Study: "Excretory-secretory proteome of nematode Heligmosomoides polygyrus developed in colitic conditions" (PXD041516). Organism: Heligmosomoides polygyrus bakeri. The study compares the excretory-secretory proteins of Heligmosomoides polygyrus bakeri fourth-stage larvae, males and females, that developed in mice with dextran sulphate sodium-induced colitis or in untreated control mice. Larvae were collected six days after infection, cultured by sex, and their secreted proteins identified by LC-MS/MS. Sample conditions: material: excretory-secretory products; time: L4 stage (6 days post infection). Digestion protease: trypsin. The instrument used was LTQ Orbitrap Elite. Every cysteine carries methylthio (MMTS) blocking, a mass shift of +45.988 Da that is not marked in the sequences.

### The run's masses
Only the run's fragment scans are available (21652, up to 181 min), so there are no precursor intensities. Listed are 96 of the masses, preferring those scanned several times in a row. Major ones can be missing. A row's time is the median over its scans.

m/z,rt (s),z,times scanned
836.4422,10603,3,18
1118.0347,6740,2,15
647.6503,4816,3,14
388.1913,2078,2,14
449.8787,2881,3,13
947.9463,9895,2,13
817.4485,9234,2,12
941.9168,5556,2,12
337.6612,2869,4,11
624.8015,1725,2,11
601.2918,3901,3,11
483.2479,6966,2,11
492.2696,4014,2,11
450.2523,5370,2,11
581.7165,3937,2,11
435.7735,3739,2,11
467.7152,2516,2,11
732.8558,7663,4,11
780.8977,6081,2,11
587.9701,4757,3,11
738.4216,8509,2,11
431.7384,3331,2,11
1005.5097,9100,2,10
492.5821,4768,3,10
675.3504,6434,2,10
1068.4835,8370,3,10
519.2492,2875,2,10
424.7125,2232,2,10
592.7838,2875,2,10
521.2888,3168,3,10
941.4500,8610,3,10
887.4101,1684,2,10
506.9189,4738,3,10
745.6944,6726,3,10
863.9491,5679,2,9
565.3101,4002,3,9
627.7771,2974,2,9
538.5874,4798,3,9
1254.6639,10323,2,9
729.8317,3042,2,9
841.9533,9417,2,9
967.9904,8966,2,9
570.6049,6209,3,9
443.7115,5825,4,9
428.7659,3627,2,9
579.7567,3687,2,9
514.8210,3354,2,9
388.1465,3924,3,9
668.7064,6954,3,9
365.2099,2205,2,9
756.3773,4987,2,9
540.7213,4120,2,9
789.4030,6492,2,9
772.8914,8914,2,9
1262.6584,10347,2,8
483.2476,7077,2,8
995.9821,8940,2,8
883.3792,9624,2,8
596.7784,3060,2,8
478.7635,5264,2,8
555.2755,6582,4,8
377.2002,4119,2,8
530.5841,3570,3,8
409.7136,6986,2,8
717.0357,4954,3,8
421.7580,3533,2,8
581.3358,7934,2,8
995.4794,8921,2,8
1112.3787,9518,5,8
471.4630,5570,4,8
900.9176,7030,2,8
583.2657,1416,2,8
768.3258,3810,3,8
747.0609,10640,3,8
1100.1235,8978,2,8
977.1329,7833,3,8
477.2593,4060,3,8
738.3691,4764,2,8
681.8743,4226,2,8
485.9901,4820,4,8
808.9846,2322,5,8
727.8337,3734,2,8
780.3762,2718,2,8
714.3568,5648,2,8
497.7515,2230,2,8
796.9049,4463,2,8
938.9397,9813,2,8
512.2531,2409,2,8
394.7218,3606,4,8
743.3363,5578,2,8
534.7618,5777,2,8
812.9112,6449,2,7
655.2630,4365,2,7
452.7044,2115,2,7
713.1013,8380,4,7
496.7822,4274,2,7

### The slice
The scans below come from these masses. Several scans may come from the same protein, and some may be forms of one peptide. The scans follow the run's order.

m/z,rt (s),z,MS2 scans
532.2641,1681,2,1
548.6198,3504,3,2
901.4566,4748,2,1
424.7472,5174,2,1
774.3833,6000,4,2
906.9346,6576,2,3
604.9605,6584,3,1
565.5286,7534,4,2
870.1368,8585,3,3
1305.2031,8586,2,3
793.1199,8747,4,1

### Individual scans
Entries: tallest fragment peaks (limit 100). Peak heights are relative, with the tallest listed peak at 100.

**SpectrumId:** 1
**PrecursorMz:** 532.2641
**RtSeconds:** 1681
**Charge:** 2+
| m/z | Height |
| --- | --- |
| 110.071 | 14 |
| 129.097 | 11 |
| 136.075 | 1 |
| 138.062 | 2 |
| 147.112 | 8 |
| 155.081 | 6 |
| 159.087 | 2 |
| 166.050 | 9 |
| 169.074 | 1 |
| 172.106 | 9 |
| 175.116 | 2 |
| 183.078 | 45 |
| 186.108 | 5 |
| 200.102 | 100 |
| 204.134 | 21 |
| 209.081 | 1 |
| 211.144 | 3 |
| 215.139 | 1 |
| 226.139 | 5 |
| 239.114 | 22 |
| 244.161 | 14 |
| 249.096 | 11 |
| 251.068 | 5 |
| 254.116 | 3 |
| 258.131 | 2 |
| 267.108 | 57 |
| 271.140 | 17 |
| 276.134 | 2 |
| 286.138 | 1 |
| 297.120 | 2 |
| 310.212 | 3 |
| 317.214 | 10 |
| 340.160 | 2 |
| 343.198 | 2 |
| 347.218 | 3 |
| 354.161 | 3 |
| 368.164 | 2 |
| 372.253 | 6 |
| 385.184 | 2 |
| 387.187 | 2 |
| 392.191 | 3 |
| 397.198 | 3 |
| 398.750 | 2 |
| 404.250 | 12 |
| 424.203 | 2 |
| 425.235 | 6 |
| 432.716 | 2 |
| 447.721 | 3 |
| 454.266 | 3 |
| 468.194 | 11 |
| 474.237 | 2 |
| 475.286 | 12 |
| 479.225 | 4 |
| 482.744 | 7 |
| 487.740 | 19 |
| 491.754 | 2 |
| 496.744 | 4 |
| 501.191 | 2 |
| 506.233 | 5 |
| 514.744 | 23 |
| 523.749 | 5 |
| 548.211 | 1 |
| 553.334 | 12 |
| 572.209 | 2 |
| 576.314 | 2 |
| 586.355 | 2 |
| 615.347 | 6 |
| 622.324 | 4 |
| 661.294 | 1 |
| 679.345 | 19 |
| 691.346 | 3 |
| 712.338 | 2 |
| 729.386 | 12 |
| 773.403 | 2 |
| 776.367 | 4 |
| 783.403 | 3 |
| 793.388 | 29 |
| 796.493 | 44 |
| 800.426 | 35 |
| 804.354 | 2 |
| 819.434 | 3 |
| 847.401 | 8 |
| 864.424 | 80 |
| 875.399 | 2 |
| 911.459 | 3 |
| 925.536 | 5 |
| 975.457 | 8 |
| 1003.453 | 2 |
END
Peak annotations: {"y1 +K": 147.112, "y2 +G": 204.134, "y3 +L": 317.214, "y4 +S": 404.250, "y5 +A": 475.286, "y6 +M(ox)": 622.324, "y7 +G": 679.345, "y8 +N": 793.388, "y8++": 397.198, "y9 +A": 864.424, "y9++": 432.716, "y10++ +Q": 496.744, "b2 +AQ": 200.102, "b3 +A": 271.140, "b4 +N": 385.184, "y7-CH4SO": 615.347, "y8-CH4SO": 729.386, "y8-NH3": 776.367, "y9-CH4SO": 800.426, "y9-NH3": 847.401, "y9-NH3++": 424.203, "y10-NH3": 975.457, "y10-H2O++": 487.740, "b2-NH3": 183.078, "b3-NH3": 254.116, "b6-NH3": 572.209, "a2": 172.106, "precursor-NH3++": 523.749}
Putative IDs: {"AQANGM(ox)ASLGK": "very high, 99%"}
From: Fructose-bisphosphate aldolase (HPBE_LOCUS19354, A0A3P8F538)

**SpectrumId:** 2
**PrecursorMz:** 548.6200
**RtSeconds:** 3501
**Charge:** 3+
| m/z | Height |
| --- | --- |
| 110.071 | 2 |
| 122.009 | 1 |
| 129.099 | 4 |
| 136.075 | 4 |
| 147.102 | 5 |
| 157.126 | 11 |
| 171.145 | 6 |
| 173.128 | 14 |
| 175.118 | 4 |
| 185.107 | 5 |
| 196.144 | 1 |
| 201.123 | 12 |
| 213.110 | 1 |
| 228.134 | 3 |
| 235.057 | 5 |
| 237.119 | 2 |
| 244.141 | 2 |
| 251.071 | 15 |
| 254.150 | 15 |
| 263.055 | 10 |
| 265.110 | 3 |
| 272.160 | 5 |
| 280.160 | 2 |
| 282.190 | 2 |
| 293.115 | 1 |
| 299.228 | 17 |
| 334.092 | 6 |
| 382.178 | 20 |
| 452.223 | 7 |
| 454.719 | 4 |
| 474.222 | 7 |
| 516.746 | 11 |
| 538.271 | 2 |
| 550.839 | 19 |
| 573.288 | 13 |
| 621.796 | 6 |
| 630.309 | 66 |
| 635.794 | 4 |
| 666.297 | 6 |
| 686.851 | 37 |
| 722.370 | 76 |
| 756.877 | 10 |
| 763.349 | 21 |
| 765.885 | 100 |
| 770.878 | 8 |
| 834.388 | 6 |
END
Peak annotations: {"y1 +R": 175.118, "y7++": 452.223, "y8++ +E": 516.746, "y9++ +L": 573.288, "y10++ +N": 630.309, "y11++ +I": 686.851, "y12++ +A": 722.370, "y13++ +S": 765.885, "b2 +LS": 201.123, "b3 +A": 272.160, "y10-NH3++": 621.796, "y13-H2O++": 756.877, "b3-H2O": 254.150, "a2": 173.128, "internal IN": 228.134}
Putative IDs: {"LSAINLENNETNRR": "very high, 99%"}
From: Fructose-bisphosphate aldolase (HPBE_LOCUS19354, A0A3P8F538)

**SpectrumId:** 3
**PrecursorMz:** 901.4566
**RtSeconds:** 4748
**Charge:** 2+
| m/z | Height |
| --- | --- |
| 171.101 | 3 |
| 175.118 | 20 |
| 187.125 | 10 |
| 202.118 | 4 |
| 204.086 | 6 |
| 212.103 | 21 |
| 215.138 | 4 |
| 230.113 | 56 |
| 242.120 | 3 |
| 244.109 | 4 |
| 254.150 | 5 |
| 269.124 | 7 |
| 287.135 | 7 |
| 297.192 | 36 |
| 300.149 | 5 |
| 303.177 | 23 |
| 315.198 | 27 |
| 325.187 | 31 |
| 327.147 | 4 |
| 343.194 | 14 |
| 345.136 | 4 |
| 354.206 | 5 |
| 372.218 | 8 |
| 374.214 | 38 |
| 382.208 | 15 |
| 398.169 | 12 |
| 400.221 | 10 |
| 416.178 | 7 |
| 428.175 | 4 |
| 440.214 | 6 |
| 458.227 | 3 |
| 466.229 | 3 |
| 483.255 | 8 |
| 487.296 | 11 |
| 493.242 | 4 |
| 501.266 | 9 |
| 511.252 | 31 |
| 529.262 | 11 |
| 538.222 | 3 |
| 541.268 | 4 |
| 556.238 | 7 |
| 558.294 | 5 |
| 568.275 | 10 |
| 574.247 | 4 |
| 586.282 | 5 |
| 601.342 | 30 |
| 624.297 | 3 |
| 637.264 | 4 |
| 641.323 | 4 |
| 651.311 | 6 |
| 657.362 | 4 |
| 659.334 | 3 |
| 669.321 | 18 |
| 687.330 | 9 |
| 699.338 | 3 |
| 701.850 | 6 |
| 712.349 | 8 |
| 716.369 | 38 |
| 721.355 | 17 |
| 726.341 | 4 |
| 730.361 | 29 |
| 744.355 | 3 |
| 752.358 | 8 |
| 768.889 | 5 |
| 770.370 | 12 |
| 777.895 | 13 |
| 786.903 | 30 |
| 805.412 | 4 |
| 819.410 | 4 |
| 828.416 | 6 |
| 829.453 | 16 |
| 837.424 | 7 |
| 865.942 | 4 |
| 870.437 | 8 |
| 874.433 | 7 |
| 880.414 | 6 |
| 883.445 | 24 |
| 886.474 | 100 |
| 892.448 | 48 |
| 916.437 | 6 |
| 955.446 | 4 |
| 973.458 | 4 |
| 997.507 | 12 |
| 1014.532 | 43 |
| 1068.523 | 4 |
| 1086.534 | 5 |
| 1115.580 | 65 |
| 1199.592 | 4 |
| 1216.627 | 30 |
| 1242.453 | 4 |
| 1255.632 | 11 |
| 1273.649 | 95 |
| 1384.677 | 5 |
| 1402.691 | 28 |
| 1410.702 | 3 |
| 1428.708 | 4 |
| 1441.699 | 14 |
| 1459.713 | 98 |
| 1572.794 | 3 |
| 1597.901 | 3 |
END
Peak annotations: {"y1 +R": 175.118, "y2 +Q": 303.177, "y3 +A": 374.214, "y4 +L": 487.296, "y5 +N": 601.342, "y6 +D": 716.369, "y7 +L": 829.453, "y8 +G": 886.474, "y9 +Q": 1014.532, "y10 +T": 1115.580, "y10++": 558.294, "y11 +T": 1216.627, "y12 +G": 1273.649, "y13 +E": 1402.691, "y13++": 701.850, "y14 +G": 1459.713, "y14++": 730.361, "y15 +I": 1572.794, "y15++": 786.903, "y16++ +T": 837.424, "y17++ +G": 865.942, "b3 +AGT": 230.113, "b4 +I": 343.194, "b5 +G": 400.221, "b6 +E": 529.262, "b7 +G": 586.282, "b8 +T": 687.330, "b10 +TQ": 916.437, "b11 +G": 973.458, "b12 +L": 1086.534, "b15 +DNL": 1428.708, "y6-NH3": 699.338, "y9-NH3": 997.507, "y11-NH3": 1199.592, "y12-H2O": 1255.632, "y13-H2O": 1384.677, "y14-H2O": 1441.699, "y14-H2O++": 721.355, "y15-H2O++": 777.895, "y16-H2O++": 828.416, "b3-H2O": 212.103, "b4-H2O": 325.187, "b5-H2O": 382.208, "b6-H2O": 511.252, "b7-H2O": 568.275, "b8-H2O": 669.321, "b9-H2O": 770.370, "b11-H2O": 955.446, "b12-H2O": 1068.523, "a3": 202.118, "a6": 501.266, "a8": 659.334, "precursor-H2O++": 892.448, "internal TI": 215.138, "internal TQG-H2O": 269.124, "internal TQG": 287.135}
Putative IDs: {"AGTIGEGTTQGLDNLAQR": "very high, 99%"}
From: Fructose-bisphosphate aldolase (HPBE_LOCUS19354, A0A3P8F538)

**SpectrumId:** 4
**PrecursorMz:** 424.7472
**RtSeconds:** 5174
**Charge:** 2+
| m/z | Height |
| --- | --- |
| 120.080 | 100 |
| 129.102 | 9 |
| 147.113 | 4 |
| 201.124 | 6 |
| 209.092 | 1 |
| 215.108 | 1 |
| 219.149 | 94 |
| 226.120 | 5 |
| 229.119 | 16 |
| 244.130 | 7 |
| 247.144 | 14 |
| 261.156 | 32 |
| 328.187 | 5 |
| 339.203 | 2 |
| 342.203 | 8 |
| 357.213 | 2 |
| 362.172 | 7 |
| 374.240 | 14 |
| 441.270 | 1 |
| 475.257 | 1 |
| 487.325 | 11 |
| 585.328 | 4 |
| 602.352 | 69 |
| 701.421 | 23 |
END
Peak annotations: {"y1 +K": 147.113, "y2 +N": 261.156, "y3 +L": 374.240, "y4 +L": 487.325, "y5 +D": 602.352, "y6 +V": 701.421, "b2 +FV": 247.144, "b3 +D": 362.172, "b4 +L": 475.257, "y1-H2O": 129.102, "y2-NH3": 244.130, "y3-NH3": 357.213, "y5-NH3": 585.328, "a2": 219.149, "internal DL-CO": 201.124, "internal DL": 229.119, "internal VDL": 328.187, "internal DLL": 342.203, "internal VDLL": 441.270, "immonium F": 120.080}
Putative IDs: {"FVDLLNK": "very high, 99%"}
From: Fructose-bisphosphate aldolase (HPBE_LOCUS19354, A0A3P8F538)

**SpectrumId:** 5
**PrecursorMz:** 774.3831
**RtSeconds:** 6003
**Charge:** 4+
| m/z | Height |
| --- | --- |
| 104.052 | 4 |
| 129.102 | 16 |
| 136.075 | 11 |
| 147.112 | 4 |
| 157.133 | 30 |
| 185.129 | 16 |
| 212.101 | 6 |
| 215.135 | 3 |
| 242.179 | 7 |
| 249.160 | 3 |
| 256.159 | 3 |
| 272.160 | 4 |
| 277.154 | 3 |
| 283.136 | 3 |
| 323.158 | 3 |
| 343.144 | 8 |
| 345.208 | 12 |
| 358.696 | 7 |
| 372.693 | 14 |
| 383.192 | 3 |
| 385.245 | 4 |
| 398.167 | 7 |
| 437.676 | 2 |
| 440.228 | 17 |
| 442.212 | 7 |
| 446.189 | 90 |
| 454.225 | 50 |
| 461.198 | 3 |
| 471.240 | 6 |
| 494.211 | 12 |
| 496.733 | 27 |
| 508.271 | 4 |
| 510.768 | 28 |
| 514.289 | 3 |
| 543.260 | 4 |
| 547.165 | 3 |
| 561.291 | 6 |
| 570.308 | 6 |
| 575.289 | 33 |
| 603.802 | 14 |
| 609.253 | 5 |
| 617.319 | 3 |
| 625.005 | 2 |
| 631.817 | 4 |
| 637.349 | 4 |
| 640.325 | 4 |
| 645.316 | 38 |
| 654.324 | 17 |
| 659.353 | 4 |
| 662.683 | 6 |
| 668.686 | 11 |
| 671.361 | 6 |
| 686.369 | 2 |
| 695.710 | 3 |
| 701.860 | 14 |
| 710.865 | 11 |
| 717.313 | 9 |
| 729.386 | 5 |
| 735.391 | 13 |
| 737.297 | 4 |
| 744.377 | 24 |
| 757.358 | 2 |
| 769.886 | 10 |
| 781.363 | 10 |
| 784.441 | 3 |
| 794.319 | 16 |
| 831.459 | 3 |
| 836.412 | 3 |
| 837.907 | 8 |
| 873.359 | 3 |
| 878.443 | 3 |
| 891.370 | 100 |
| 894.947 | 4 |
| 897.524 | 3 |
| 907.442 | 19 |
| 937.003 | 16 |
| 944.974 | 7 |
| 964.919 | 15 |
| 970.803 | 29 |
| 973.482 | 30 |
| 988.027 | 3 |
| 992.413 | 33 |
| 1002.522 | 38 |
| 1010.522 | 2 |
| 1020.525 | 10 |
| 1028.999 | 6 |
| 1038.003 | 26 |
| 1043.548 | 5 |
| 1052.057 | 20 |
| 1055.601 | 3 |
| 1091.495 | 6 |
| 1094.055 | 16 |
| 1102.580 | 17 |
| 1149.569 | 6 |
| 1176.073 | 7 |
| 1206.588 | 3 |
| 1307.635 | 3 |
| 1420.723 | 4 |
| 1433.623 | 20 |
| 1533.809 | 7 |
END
Peak annotations: {"y1 +K": 147.112, "y4 +CPT": 494.211, "y6 +QD": 737.297, "y7 +G": 794.319, "y8 +P": 891.370, "y8++": 446.189, "y9 +T": 992.413, "y10 +V": 1091.495, "y13 +PNM": 1433.623, "y13++": 717.313, "y14++ +K": 781.363, "y15++ +L": 837.907, "y17++ +TL": 944.974, "y18++ +G": 973.482, "y19++ +E": 1038.003, "y21++ +YL": 1176.073, "y26+++": 970.803, "b2 +AL": 185.129, "b6": 645.316, "b6++": 323.158, "b7 +V": 744.377, "b7++": 372.693, "b8 +Y": 907.442, "b8++": 454.225, "b9 +L": 1020.525, "b9++": 510.768, "b10 +E": 1149.569, "b10++": 575.289, "b11 +G": 1206.588, "b11++": 603.802, "b12 +T": 1307.635, "b12++": 654.324, "b13 +L": 1420.723, "b13++": 710.865, "b14 +L": 1533.809, "b15++ +K": 831.459, "b17++ +PN": 937.003, "b17+++": 625.005, "b18++ +M": 1002.522, "b18+++": 668.686, "b19++ +V": 1052.057, "b20++ +T": 1102.580, "b20+++": 735.391, "y1-H2O": 129.102, "y8-H2O": 873.359, "y8-NH3++": 437.676, "y19-H2O++": 1028.999, "b13-H2O++": 701.860, "b19-NH3++": 1043.548, "a2": 157.133, "a6": 617.319, "precursor-H2O++++": 769.886, "internal PN": 212.101, "internal YL-CO": 249.160, "internal GTL": 272.160, "internal YL": 277.154, "internal PNM": 343.144, "internal GTLL": 385.245, "internal PGQD": 398.167, "internal PNMV": 442.212, "internal KPNM": 471.240, "internal PNMVT": 543.260, "internal PGQDC": 547.165, "immonium M": 104.052, "immonium Y": 136.075}
Putative IDs: {"ALADHHVYLEGTLLKPNMVTPGQDCPTK": "very high, 99%"}
From: Fructose-bisphosphate aldolase (HPBE_LOCUS19354, A0A3P8F538)

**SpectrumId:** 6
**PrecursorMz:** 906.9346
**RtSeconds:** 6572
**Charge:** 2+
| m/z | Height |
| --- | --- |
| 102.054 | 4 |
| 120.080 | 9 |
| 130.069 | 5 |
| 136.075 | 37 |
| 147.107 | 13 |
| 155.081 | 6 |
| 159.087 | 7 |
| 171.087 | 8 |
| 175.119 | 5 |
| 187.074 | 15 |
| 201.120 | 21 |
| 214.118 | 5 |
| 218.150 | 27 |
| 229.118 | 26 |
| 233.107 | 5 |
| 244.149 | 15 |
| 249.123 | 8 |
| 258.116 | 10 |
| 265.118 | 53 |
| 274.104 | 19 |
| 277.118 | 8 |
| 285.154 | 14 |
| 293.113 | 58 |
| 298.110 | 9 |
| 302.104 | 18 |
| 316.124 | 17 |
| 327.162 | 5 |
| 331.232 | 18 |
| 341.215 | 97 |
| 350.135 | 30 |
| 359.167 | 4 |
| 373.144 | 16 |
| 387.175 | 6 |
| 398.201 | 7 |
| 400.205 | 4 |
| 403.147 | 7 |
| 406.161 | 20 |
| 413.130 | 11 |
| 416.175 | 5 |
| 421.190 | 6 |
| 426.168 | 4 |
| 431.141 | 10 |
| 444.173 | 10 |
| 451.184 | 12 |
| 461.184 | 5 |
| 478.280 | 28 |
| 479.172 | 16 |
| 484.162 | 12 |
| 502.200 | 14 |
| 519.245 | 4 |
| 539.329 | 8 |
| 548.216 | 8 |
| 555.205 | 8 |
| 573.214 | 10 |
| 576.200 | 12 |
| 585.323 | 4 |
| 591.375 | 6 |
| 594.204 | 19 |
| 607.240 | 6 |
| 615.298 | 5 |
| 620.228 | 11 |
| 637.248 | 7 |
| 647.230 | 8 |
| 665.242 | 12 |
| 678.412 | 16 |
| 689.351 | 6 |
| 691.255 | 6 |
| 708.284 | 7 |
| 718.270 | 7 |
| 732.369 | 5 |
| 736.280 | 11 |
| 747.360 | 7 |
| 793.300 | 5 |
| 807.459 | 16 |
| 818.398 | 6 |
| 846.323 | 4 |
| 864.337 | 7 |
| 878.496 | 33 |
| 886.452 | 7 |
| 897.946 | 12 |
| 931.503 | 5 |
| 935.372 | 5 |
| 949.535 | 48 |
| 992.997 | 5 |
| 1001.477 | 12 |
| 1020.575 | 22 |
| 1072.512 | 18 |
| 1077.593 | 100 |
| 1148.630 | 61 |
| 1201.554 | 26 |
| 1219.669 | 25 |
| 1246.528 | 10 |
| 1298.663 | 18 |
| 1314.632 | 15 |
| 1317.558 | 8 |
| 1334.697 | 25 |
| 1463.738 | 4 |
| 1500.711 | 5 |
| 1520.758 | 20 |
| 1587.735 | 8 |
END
Peak annotations: {"y2 +AK": 218.150, "y3 +I": 331.232, "y6 +SLF": 678.412, "y7 +E": 807.459, "y8 +A": 878.496, "y9 +A": 949.535, "y10 +A": 1020.575, "y11 +G": 1077.593, "y12 +A": 1148.630, "y13 +A": 1219.669, "y14 +D": 1334.697, "y15 +E": 1463.738, "y15++": 732.369, "y16 +G": 1520.758, "b2 +YE": 293.113, "b3 +G": 350.135, "b4 +E": 479.172, "b5 +D": 594.204, "b6 +A": 665.242, "b7 +A": 736.280, "b8 +G": 793.300, "b9 +A": 864.337, "b10 +A": 935.372, "y2-NH3": 201.120, "b5-H2O": 576.200, "b6-H2O": 647.230, "b7-H2O": 718.270, "b9-H2O": 846.323, "b14-H2O": 1317.558, "a2": 265.118, "a4": 451.184, "a6": 637.248, "a7": 708.284, "internal AAA": 214.118, "internal EGED": 431.141, "immonium E": 102.054, "immonium F": 120.080, "immonium Y": 136.075}
Putative IDs: {"YEGEDAAGAAAESLFIAK": "very high, 99%"}
From: Fructose-bisphosphate aldolase (HPBE_LOCUS19354, A0A3P8F538)

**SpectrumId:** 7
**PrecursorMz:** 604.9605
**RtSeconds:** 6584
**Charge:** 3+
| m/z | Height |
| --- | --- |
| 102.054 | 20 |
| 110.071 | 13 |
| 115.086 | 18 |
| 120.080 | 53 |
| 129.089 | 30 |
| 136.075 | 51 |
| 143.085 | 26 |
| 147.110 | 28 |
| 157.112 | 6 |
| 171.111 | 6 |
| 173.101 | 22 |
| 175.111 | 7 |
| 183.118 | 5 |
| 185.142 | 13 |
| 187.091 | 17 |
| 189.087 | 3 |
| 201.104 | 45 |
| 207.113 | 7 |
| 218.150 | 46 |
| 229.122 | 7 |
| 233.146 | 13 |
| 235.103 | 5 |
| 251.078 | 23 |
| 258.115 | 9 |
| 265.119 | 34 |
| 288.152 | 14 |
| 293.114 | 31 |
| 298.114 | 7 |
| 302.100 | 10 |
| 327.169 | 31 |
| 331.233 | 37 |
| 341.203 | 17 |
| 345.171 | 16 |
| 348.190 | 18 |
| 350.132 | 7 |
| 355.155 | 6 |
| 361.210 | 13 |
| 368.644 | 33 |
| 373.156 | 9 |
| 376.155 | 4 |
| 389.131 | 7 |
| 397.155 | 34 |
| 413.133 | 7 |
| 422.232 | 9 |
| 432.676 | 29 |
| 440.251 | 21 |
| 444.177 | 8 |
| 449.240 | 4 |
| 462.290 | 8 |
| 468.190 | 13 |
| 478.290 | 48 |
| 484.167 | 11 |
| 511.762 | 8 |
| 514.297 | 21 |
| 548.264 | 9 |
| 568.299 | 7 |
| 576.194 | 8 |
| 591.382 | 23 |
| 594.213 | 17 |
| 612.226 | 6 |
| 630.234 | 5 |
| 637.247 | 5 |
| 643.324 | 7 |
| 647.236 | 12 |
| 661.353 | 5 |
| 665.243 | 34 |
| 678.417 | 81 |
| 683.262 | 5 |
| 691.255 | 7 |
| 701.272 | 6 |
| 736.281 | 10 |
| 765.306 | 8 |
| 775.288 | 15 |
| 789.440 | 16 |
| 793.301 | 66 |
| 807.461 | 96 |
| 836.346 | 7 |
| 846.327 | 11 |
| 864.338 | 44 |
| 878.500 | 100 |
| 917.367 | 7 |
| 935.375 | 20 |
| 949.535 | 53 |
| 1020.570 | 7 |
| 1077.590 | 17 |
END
The same neutral mass as scan 6, in a different charge state and at about the same time. Recurring here: that scan's y2, y3, y6, y7, y8, y9, y10 and y11.
Peak annotations: {"y2 +AK": 218.150, "y3 +I": 331.233, "y5 +LF": 591.382, "y6 +S": 678.417, "y7 +E": 807.461, "y8 +A": 878.500, "y9 +A": 949.535, "y10 +A": 1020.570, "y11 +G": 1077.590, "b2 +YE": 293.114, "b3 +G": 350.132, "b6 +EDA": 665.243, "b7 +A": 736.281, "b8 +G": 793.301, "b9 +A": 864.338, "b10 +A": 935.375, "y7-H2O": 789.440, "b5-H2O": 576.194, "b6-H2O": 647.236, "b8-H2O": 775.288, "b9-H2O": 846.327, "b10-H2O": 917.367, "a2": 265.119, "a6": 637.247, "a8": 765.306, "a9": 836.346, "internal GED": 302.100, "internal SLF": 348.190, "immonium E": 102.054, "immonium F": 120.080, "immonium Y": 136.075}
Putative IDs: {"YEGEDAAGAAAESLFIAK": "very high, 99%"}
From: Fructose-bisphosphate aldolase (HPBE_LOCUS19354, A0A3P8F538)

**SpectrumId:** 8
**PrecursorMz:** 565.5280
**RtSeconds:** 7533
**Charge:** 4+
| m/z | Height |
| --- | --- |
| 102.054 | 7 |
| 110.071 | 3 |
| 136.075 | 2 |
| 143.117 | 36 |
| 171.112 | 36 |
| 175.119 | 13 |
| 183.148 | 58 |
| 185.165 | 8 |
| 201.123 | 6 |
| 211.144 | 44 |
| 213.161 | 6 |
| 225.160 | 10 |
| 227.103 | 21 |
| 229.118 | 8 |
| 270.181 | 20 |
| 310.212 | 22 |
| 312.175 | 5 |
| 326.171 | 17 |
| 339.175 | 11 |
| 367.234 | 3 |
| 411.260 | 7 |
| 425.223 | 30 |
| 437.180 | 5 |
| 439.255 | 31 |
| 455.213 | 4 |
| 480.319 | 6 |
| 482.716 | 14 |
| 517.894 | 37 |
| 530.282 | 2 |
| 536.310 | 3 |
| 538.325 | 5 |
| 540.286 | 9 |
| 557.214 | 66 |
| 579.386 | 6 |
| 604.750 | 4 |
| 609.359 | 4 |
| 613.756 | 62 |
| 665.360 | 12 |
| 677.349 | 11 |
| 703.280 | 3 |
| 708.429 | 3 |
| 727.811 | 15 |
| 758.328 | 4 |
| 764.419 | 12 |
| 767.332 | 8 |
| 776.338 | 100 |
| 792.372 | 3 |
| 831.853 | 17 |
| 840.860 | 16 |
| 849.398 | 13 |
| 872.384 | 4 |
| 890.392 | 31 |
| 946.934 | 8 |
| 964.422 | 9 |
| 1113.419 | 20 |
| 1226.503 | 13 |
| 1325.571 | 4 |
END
Peak annotations: {"y1 +R": 175.119, "y2 +H": 312.175, "y4 +DL": 540.286, "y5 +H": 677.349, "y5++": 339.175, "y6 +D": 792.372, "y7 +G": 849.398, "y8 +D": 964.422, "y8++": 482.716, "y9 +C": 1113.419, "y9++": 557.214, "y10 +L": 1226.503, "y10++": 613.756, "y11 +V": 1325.571, "y12++ +E": 727.811, "y13++ +P": 776.338, "y13+++": 517.894, "y14++ +E": 840.860, "y15++ +V": 890.392, "y16++ +I": 946.934, "b2 +GL": 171.112, "b3 +V": 270.181, "b4 +P": 367.234, "b5 +I": 480.319, "b6 +V": 579.386, "b7 +E": 708.429, "y10-H2O++": 604.750, "y13-H2O++": 767.332, "y14-H2O++": 831.853, "a2": 143.117, "internal PI-CO": 183.148, "internal LV-CO": 185.165, "internal VE-CO": 201.123, "internal PI": 211.144, "internal LV": 213.161, "internal EP": 227.103, "internal VE": 229.118, "internal LVP": 310.212, "internal VEP": 326.171, "internal PIVE": 439.255, "internal VEPE": 455.213, "internal PIVEP": 536.310, "internal PEVLCD": 703.280, "immonium E": 102.054, "immonium H": 110.071}
Putative IDs: {"GLVPIVEPEVLCDGDHDLHR": "very high, 99%"}
From: Fructose-bisphosphate aldolase (HPBE_LOCUS19354, A0A3P8F538)

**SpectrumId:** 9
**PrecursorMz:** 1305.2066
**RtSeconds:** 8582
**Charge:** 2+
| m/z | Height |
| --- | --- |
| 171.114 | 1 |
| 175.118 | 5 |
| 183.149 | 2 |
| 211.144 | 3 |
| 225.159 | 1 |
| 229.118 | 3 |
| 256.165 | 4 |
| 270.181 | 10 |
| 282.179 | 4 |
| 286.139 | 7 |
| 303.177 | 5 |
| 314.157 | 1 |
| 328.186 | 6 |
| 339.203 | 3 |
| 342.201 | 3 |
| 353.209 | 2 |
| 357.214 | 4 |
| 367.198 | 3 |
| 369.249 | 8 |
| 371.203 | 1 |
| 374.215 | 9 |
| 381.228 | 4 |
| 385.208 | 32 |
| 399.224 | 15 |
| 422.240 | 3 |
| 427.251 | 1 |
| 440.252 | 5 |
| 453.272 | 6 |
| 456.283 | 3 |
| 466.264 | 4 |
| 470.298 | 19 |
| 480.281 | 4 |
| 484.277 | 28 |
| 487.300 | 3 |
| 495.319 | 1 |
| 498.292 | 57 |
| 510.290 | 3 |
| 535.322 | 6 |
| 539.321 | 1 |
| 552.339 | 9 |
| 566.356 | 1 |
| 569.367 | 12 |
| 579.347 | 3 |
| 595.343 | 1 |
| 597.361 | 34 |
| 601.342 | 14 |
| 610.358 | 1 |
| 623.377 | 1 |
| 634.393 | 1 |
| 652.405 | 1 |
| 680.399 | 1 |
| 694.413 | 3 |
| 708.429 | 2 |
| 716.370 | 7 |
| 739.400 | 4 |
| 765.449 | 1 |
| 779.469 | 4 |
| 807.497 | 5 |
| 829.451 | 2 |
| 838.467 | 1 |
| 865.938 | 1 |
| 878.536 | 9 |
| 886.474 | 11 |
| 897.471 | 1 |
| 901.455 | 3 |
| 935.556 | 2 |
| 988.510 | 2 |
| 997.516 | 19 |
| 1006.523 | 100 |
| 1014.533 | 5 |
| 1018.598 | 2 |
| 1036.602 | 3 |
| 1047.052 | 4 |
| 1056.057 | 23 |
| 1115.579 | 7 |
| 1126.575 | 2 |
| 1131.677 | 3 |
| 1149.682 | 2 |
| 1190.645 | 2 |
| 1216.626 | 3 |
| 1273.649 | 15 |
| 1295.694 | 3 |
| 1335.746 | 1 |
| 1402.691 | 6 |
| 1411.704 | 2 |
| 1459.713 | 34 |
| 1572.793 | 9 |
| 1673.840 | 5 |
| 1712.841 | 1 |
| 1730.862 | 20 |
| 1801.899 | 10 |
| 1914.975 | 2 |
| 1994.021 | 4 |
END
Peak annotations: {"y1 +R": 175.118, "y2 +Q": 303.177, "y3 +A": 374.215, "y4 +L": 487.300, "y5 +N": 601.342, "y6 +D": 716.370, "y7 +L": 829.451, "y8 +G": 886.474, "y9 +Q": 1014.533, "y10 +T": 1115.579, "y11 +T": 1216.626, "y12 +G": 1273.649, "y13 +E": 1402.691, "y14 +G": 1459.713, "y15 +I": 1572.793, "y16 +T": 1673.840, "y17 +G": 1730.862, "y17++": 865.938, "y18 +A": 1801.899, "y18++": 901.455, "y19 +L": 1914.975, "y20++ +P": 1006.523, "y21++ +V": 1056.057, "y24++ +LGV": 1190.645, "b2 +LD": 229.118, "b3 +L": 342.201, "b4 +G": 399.224, "b5 +V": 498.292, "b6 +V": 597.361, "b7 +P": 694.413, "b8 +L": 807.497, "b9 +A": 878.536, "b10 +G": 935.556, "b11 +T": 1036.602, "b12 +I": 1149.682, "b14 +GE": 1335.746, "y17-H2O": 1712.841, "y20-H2O": 1994.021, "y21-H2O++": 1047.052, "b5-H2O": 480.281, "b6-H2O": 579.347, "b11-H2O": 1018.598, "b12-H2O": 1131.677, "a5": 470.298, "a6": 569.367, "precursor-H2O++": 1295.694, "internal LG": 171.114, "internal PL-CO": 183.149, "internal PL": 211.144, "internal GVV": 256.165, "internal LGV": 270.181, "internal PLA": 282.179, "internal DLG": 286.139, "internal PLAG": 339.203, "internal LGVV": 369.249, "internal DLGV": 385.208, "internal PLAGT": 440.252}
Putative IDs: {"LDLGVVPLAGTIGEGTTQGLDNLAQR via the M+1 peak": "very high, 99%"}
From: Fructose-bisphosphate aldolase (HPBE_LOCUS19354, A0A3P8F538)

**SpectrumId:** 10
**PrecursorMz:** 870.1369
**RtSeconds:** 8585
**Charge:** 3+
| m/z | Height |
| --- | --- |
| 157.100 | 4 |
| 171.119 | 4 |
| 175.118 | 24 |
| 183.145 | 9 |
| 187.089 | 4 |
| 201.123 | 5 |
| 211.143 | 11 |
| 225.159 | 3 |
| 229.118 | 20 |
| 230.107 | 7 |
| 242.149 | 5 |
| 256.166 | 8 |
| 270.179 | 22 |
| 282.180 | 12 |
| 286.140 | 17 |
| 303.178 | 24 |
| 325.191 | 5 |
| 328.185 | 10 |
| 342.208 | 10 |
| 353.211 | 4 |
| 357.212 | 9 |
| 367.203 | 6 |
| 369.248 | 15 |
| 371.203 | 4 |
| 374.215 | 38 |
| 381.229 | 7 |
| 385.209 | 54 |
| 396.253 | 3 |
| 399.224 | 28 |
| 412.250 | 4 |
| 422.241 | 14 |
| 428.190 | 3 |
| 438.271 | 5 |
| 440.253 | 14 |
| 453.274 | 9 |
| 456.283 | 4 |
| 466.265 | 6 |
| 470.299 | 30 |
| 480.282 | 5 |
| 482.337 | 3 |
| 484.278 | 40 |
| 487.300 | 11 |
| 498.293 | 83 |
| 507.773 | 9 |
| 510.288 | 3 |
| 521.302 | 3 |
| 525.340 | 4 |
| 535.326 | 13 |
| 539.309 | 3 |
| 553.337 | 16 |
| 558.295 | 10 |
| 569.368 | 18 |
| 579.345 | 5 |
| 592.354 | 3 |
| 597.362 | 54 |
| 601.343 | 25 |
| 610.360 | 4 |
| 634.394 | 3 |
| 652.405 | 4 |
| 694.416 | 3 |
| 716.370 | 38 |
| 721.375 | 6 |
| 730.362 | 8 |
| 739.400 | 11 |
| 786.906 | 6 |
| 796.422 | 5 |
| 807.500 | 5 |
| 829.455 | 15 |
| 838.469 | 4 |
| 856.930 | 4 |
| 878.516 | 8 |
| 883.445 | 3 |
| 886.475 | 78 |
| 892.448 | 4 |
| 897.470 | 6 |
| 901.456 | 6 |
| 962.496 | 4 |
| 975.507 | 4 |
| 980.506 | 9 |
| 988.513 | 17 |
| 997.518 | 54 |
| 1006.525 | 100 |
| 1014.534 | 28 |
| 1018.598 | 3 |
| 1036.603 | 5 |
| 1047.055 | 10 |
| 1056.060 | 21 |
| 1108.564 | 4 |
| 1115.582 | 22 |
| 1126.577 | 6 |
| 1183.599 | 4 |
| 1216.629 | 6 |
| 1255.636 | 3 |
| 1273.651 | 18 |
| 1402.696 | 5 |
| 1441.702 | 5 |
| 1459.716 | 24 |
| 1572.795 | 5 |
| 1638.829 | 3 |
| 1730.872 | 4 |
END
Relative to scan 3, this peptide measures about 806.49 Da heavier. Recurring here: scan 3's y10++, y11, y12, y13, y14, y14++, y15 and y15++. Moved by the same mass: scan 3's b3 to 1036.603 (b11 here).
Peak annotations: {"y1 +R": 175.118, "y2 +Q": 303.178, "y3 +A": 374.215, "y4 +L": 487.300, "y5 +N": 601.343, "y6 +D": 716.370, "y7 +L": 829.455, "y8 +G": 886.475, "y9 +Q": 1014.534, "y9++": 507.773, "y10 +T": 1115.582, "y10++": 558.295, "y11 +T": 1216.629, "y12 +G": 1273.651, "y13 +E": 1402.696, "y14 +G": 1459.716, "y14++": 730.362, "y15 +I": 1572.795, "y15++": 786.906, "y17 +GT": 1730.872, "y18++ +A": 901.456, "y20++ +PL": 1006.525, "y21++ +V": 1056.060, "b2 +LD": 229.118, "b4 +LG": 399.224, "b5 +V": 498.293, "b6 +V": 597.362, "b7 +P": 694.416, "b8 +L": 807.500, "b11 +AGT": 1036.603, "y12-H2O": 1255.636, "y14-H2O": 1441.702, "y17-H2O++": 856.930, "y18-H2O++": 892.448, "y21-H2O++": 1047.055, "b5-H2O": 480.282, "b6-H2O": 579.345, "b11-H2O": 1018.598, "a2": 201.123, "a5": 470.299, "a6": 569.368, "internal PL": 211.143, "internal LAG": 242.149, "internal GVV": 256.166, "internal LGV": 270.179, "internal PLA": 282.180, "internal DLG": 286.140, "internal LGVV": 369.248, "internal DLGV": 385.209, "internal PLAGT": 440.253, "internal PLAGTI": 553.337}
Putative IDs: {"LDLGVVPLAGTIGEGTTQGLDNLAQR": "very high, 99%"}
From: Fructose-bisphosphate aldolase (HPBE_LOCUS19354, A0A3P8F538)

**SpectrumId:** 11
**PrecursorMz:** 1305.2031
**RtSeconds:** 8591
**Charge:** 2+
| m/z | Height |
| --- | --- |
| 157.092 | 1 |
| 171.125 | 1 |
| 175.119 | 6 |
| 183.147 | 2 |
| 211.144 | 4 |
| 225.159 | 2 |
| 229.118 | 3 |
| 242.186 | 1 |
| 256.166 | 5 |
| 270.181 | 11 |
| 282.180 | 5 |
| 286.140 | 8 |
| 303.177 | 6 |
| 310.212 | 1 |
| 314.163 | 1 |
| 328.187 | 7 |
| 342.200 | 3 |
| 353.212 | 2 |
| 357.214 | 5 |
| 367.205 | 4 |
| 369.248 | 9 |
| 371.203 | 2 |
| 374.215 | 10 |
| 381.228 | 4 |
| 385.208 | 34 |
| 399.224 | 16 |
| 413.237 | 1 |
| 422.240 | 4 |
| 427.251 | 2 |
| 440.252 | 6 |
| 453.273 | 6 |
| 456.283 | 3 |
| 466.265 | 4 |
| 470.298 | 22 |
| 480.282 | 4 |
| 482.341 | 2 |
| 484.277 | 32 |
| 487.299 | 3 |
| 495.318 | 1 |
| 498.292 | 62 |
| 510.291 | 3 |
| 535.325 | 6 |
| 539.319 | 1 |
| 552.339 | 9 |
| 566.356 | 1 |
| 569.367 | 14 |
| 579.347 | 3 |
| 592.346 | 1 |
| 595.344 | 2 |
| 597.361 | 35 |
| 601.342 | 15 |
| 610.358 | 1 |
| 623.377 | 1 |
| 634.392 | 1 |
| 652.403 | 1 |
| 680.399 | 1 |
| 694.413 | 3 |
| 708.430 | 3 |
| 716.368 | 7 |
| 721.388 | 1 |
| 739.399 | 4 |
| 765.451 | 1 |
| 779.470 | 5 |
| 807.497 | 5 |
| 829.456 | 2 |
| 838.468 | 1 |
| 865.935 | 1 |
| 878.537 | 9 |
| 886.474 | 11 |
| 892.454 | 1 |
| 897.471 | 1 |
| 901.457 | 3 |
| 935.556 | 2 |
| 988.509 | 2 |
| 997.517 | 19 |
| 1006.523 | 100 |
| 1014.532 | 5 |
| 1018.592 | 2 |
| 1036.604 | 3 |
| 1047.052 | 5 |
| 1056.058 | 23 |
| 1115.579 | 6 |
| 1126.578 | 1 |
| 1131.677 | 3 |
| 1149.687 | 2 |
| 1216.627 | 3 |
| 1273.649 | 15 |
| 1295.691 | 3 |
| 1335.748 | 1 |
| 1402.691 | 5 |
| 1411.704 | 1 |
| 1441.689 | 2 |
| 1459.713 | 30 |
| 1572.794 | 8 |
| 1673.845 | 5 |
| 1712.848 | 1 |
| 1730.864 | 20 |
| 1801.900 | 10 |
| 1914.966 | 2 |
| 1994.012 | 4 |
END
Peak annotations: {"y1 +R": 175.119, "y2 +Q": 303.177, "y3 +A": 374.215, "y4 +L": 487.299, "y5 +N": 601.342, "y6 +D": 716.368, "y7 +L": 829.456, "y8 +G": 886.474, "y9 +Q": 1014.532, "y10 +T": 1115.579, "y11 +T": 1216.627, "y12 +G": 1273.649, "y13 +E": 1402.691, "y14 +G": 1459.713, "y15 +I": 1572.794, "y16 +T": 1673.845, "y17 +G": 1730.864, "y17++": 865.935, "y18 +A": 1801.900, "y18++": 901.457, "y20++ +PL": 1006.523, "y21++ +V": 1056.058, "b2 +LD": 229.118, "b3 +L": 342.200, "b4 +G": 399.224, "b5 +V": 498.292, "b6 +V": 597.361, "b7 +P": 694.413, "b8 +L": 807.497, "b9 +A": 878.537, "b10 +G": 935.556, "b11 +T": 1036.604, "b12 +I": 1149.687, "b14 +GE": 1335.748, "y14-H2O": 1441.689, "y17-H2O": 1712.848, "y18-H2O++": 892.454, "y20-H2O": 1994.012, "y21-H2O++": 1047.052, "b5-H2O": 480.282, "b6-H2O": 579.347, "b11-H2O": 1018.592, "b12-H2O": 1131.677, "a5": 470.298, "a6": 569.367, "precursor-H2O++": 1295.691, "internal PL-CO": 183.147, "internal PL": 211.144, "internal GVV": 256.166, "internal LGV": 270.181, "internal PLA": 282.180, "internal DLG": 286.140, "internal VPL": 310.212, "internal LGVV": 369.248, "internal DLGV": 385.208, "internal PLAGT": 440.252}
Putative IDs: {"LDLGVVPLAGTIGEGTTQGLDNLAQR via the M+1 peak": "very high, 99%"}
From: Fructose-bisphosphate aldolase (HPBE_LOCUS19354, A0A3P8F538)

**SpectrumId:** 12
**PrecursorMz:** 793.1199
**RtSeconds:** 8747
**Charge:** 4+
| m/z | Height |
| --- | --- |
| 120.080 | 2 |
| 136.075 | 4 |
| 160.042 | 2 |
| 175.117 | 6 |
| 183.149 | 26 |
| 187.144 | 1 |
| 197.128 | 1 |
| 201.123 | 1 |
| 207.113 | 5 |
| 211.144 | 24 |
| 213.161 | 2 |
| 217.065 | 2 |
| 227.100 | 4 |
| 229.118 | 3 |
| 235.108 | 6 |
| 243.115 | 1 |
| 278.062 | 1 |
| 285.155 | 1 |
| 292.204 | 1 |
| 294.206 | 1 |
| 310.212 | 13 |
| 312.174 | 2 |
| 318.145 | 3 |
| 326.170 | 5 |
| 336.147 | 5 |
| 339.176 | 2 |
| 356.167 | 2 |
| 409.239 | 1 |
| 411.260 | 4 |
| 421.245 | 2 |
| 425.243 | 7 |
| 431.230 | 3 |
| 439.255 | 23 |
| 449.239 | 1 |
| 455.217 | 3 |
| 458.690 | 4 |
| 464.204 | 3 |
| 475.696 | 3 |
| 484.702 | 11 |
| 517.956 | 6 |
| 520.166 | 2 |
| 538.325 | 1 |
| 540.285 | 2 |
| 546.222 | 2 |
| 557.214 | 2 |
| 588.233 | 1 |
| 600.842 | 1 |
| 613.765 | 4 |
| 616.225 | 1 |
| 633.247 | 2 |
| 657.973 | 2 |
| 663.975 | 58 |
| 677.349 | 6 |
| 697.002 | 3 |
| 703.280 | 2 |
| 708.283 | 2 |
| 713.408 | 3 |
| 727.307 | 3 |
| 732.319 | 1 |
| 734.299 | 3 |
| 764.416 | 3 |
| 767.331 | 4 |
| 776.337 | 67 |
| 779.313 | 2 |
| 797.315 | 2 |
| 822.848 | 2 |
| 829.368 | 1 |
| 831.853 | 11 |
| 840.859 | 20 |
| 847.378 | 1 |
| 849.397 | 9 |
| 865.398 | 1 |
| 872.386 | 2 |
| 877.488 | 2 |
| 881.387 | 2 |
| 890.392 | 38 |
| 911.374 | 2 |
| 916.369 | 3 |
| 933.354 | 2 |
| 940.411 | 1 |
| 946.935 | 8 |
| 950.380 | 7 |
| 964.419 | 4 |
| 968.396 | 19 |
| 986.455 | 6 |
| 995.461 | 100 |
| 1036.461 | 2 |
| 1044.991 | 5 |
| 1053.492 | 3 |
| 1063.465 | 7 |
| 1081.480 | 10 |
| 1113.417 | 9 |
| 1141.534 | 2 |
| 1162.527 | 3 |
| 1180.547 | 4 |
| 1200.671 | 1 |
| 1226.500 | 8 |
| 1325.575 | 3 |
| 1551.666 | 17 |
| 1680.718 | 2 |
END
Compared with scan 8, this peptide measures about 910.37 Da heavier. Shared peaks include scan 8's y9, y9++, y10, y11, y13++, y14++, y15++ and y16++. Moved by the same mass: that scan's b2 to 1081.480 (b10 here), b3 to 1180.547 (b11 here).
Peak annotations: {"y1 +R": 175.117, "y2 +H": 312.174, "y4 +DL": 540.285, "y5 +H": 677.349, "y5++": 339.176, "y7 +GD": 849.397, "y8 +D": 964.419, "y9 +C": 1113.417, "y9++": 557.214, "y10 +L": 1226.500, "y11 +V": 1325.575, "y13 +PE": 1551.666, "y13++": 776.337, "y14 +E": 1680.718, "y14++": 840.859, "y15++ +V": 890.392, "y16++ +I": 946.935, "y17++ +P": 995.461, "y17+++": 663.975, "y18++ +V": 1044.991, "y18+++": 697.002, "b2 +YA": 235.108, "b4 +TI": 449.239, "b8": 911.374, "b9 +G": 968.396, "b10 +L": 1081.480, "b11 +V": 1180.547, "y13-H2O++": 767.331, "y14-H2O++": 831.853, "y15-H2O++": 881.387, "y17-H2O++": 986.455, "b3-H2O": 318.145, "b4-H2O": 431.230, "b6-H2O": 708.283, "b7-H2O": 779.313, "b9-H2O": 950.380, "b10-H2O": 1063.465, "b11-H2O": 1162.527, "a2": 207.113, "a4": 421.245, "a10": 1053.492, "internal PI-CO": 183.149, "internal VP": 197.128, "internal VE-CO": 201.123, "internal PI": 211.144, "internal LV": 213.161, "internal VE": 229.118, "internal CQ": 278.062, "internal NGL": 285.155, "internal LVP": 310.212, "internal VEP": 326.170, "internal PIVE": 439.255, "internal PEVLCD": 703.280, "immonium Y": 136.075}
Putative IDs: {"YATICQANGLVPIVEPEVLCDGDHDLHR": "very high, 99%"}
From: Fructose-bisphosphate aldolase (HPBE_LOCUS19354, A0A3P8F538)

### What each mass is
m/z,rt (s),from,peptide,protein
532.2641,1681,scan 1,AQANGM(ox)ASLGK,Fructose-bisphosphate aldolase (A0A3P8F538)
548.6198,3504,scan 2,LSAINLENNETNRR,Fructose-bisphosphate aldolase (A0A3P8F538)
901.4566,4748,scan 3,AGTIGEGTTQGLDNLAQR,Fructose-bisphosphate aldolase (A0A3P8F538)
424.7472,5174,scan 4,FVDLLNK,Fructose-bisphosphate aldolase (A0A3P8F538)
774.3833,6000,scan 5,ALADHHVYLEGTLLKPNMVTPGQDCPTK,Fructose-bisphosphate aldolase (A0A3P8F538)
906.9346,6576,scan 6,YEGEDAAGAAAESLFIAK,Fructose-bisphosphate aldolase (A0A3P8F538)
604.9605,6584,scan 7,YEGEDAAGAAAESLFIAK,Fructose-bisphosphate aldolase (A0A3P8F538)
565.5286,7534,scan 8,GLVPIVEPEVLCDGDHDLHR,Fructose-bisphosphate aldolase (A0A3P8F538)
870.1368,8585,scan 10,LDLGVVPLAGTIGEGTTQGLDNLAQR,Fructose-bisphosphate aldolase (A0A3P8F538)
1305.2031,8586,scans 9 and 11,LDLGVVPLAGTIGEGTTQGLDNLAQR via the M+1 peak,Fructose-bisphosphate aldolase (A0A3P8F538)
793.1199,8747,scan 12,YATICQANGLVPIVEPEVLCDGDHDLHR,Fructose-bisphosphate aldolase (A0A3P8F538)

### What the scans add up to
- Scans 1, 2, 3, 4, 5, 6, 7, 8, 9, 10, 11 and 12: 9 peptides of Fructose-bisphosphate aldolase (HPBE_LOCUS19354, A0A3P8F538). These scans cover residues 48-61, 97-103, 112-137, 152-179, 194-221 and 310-338 of its 341 residues.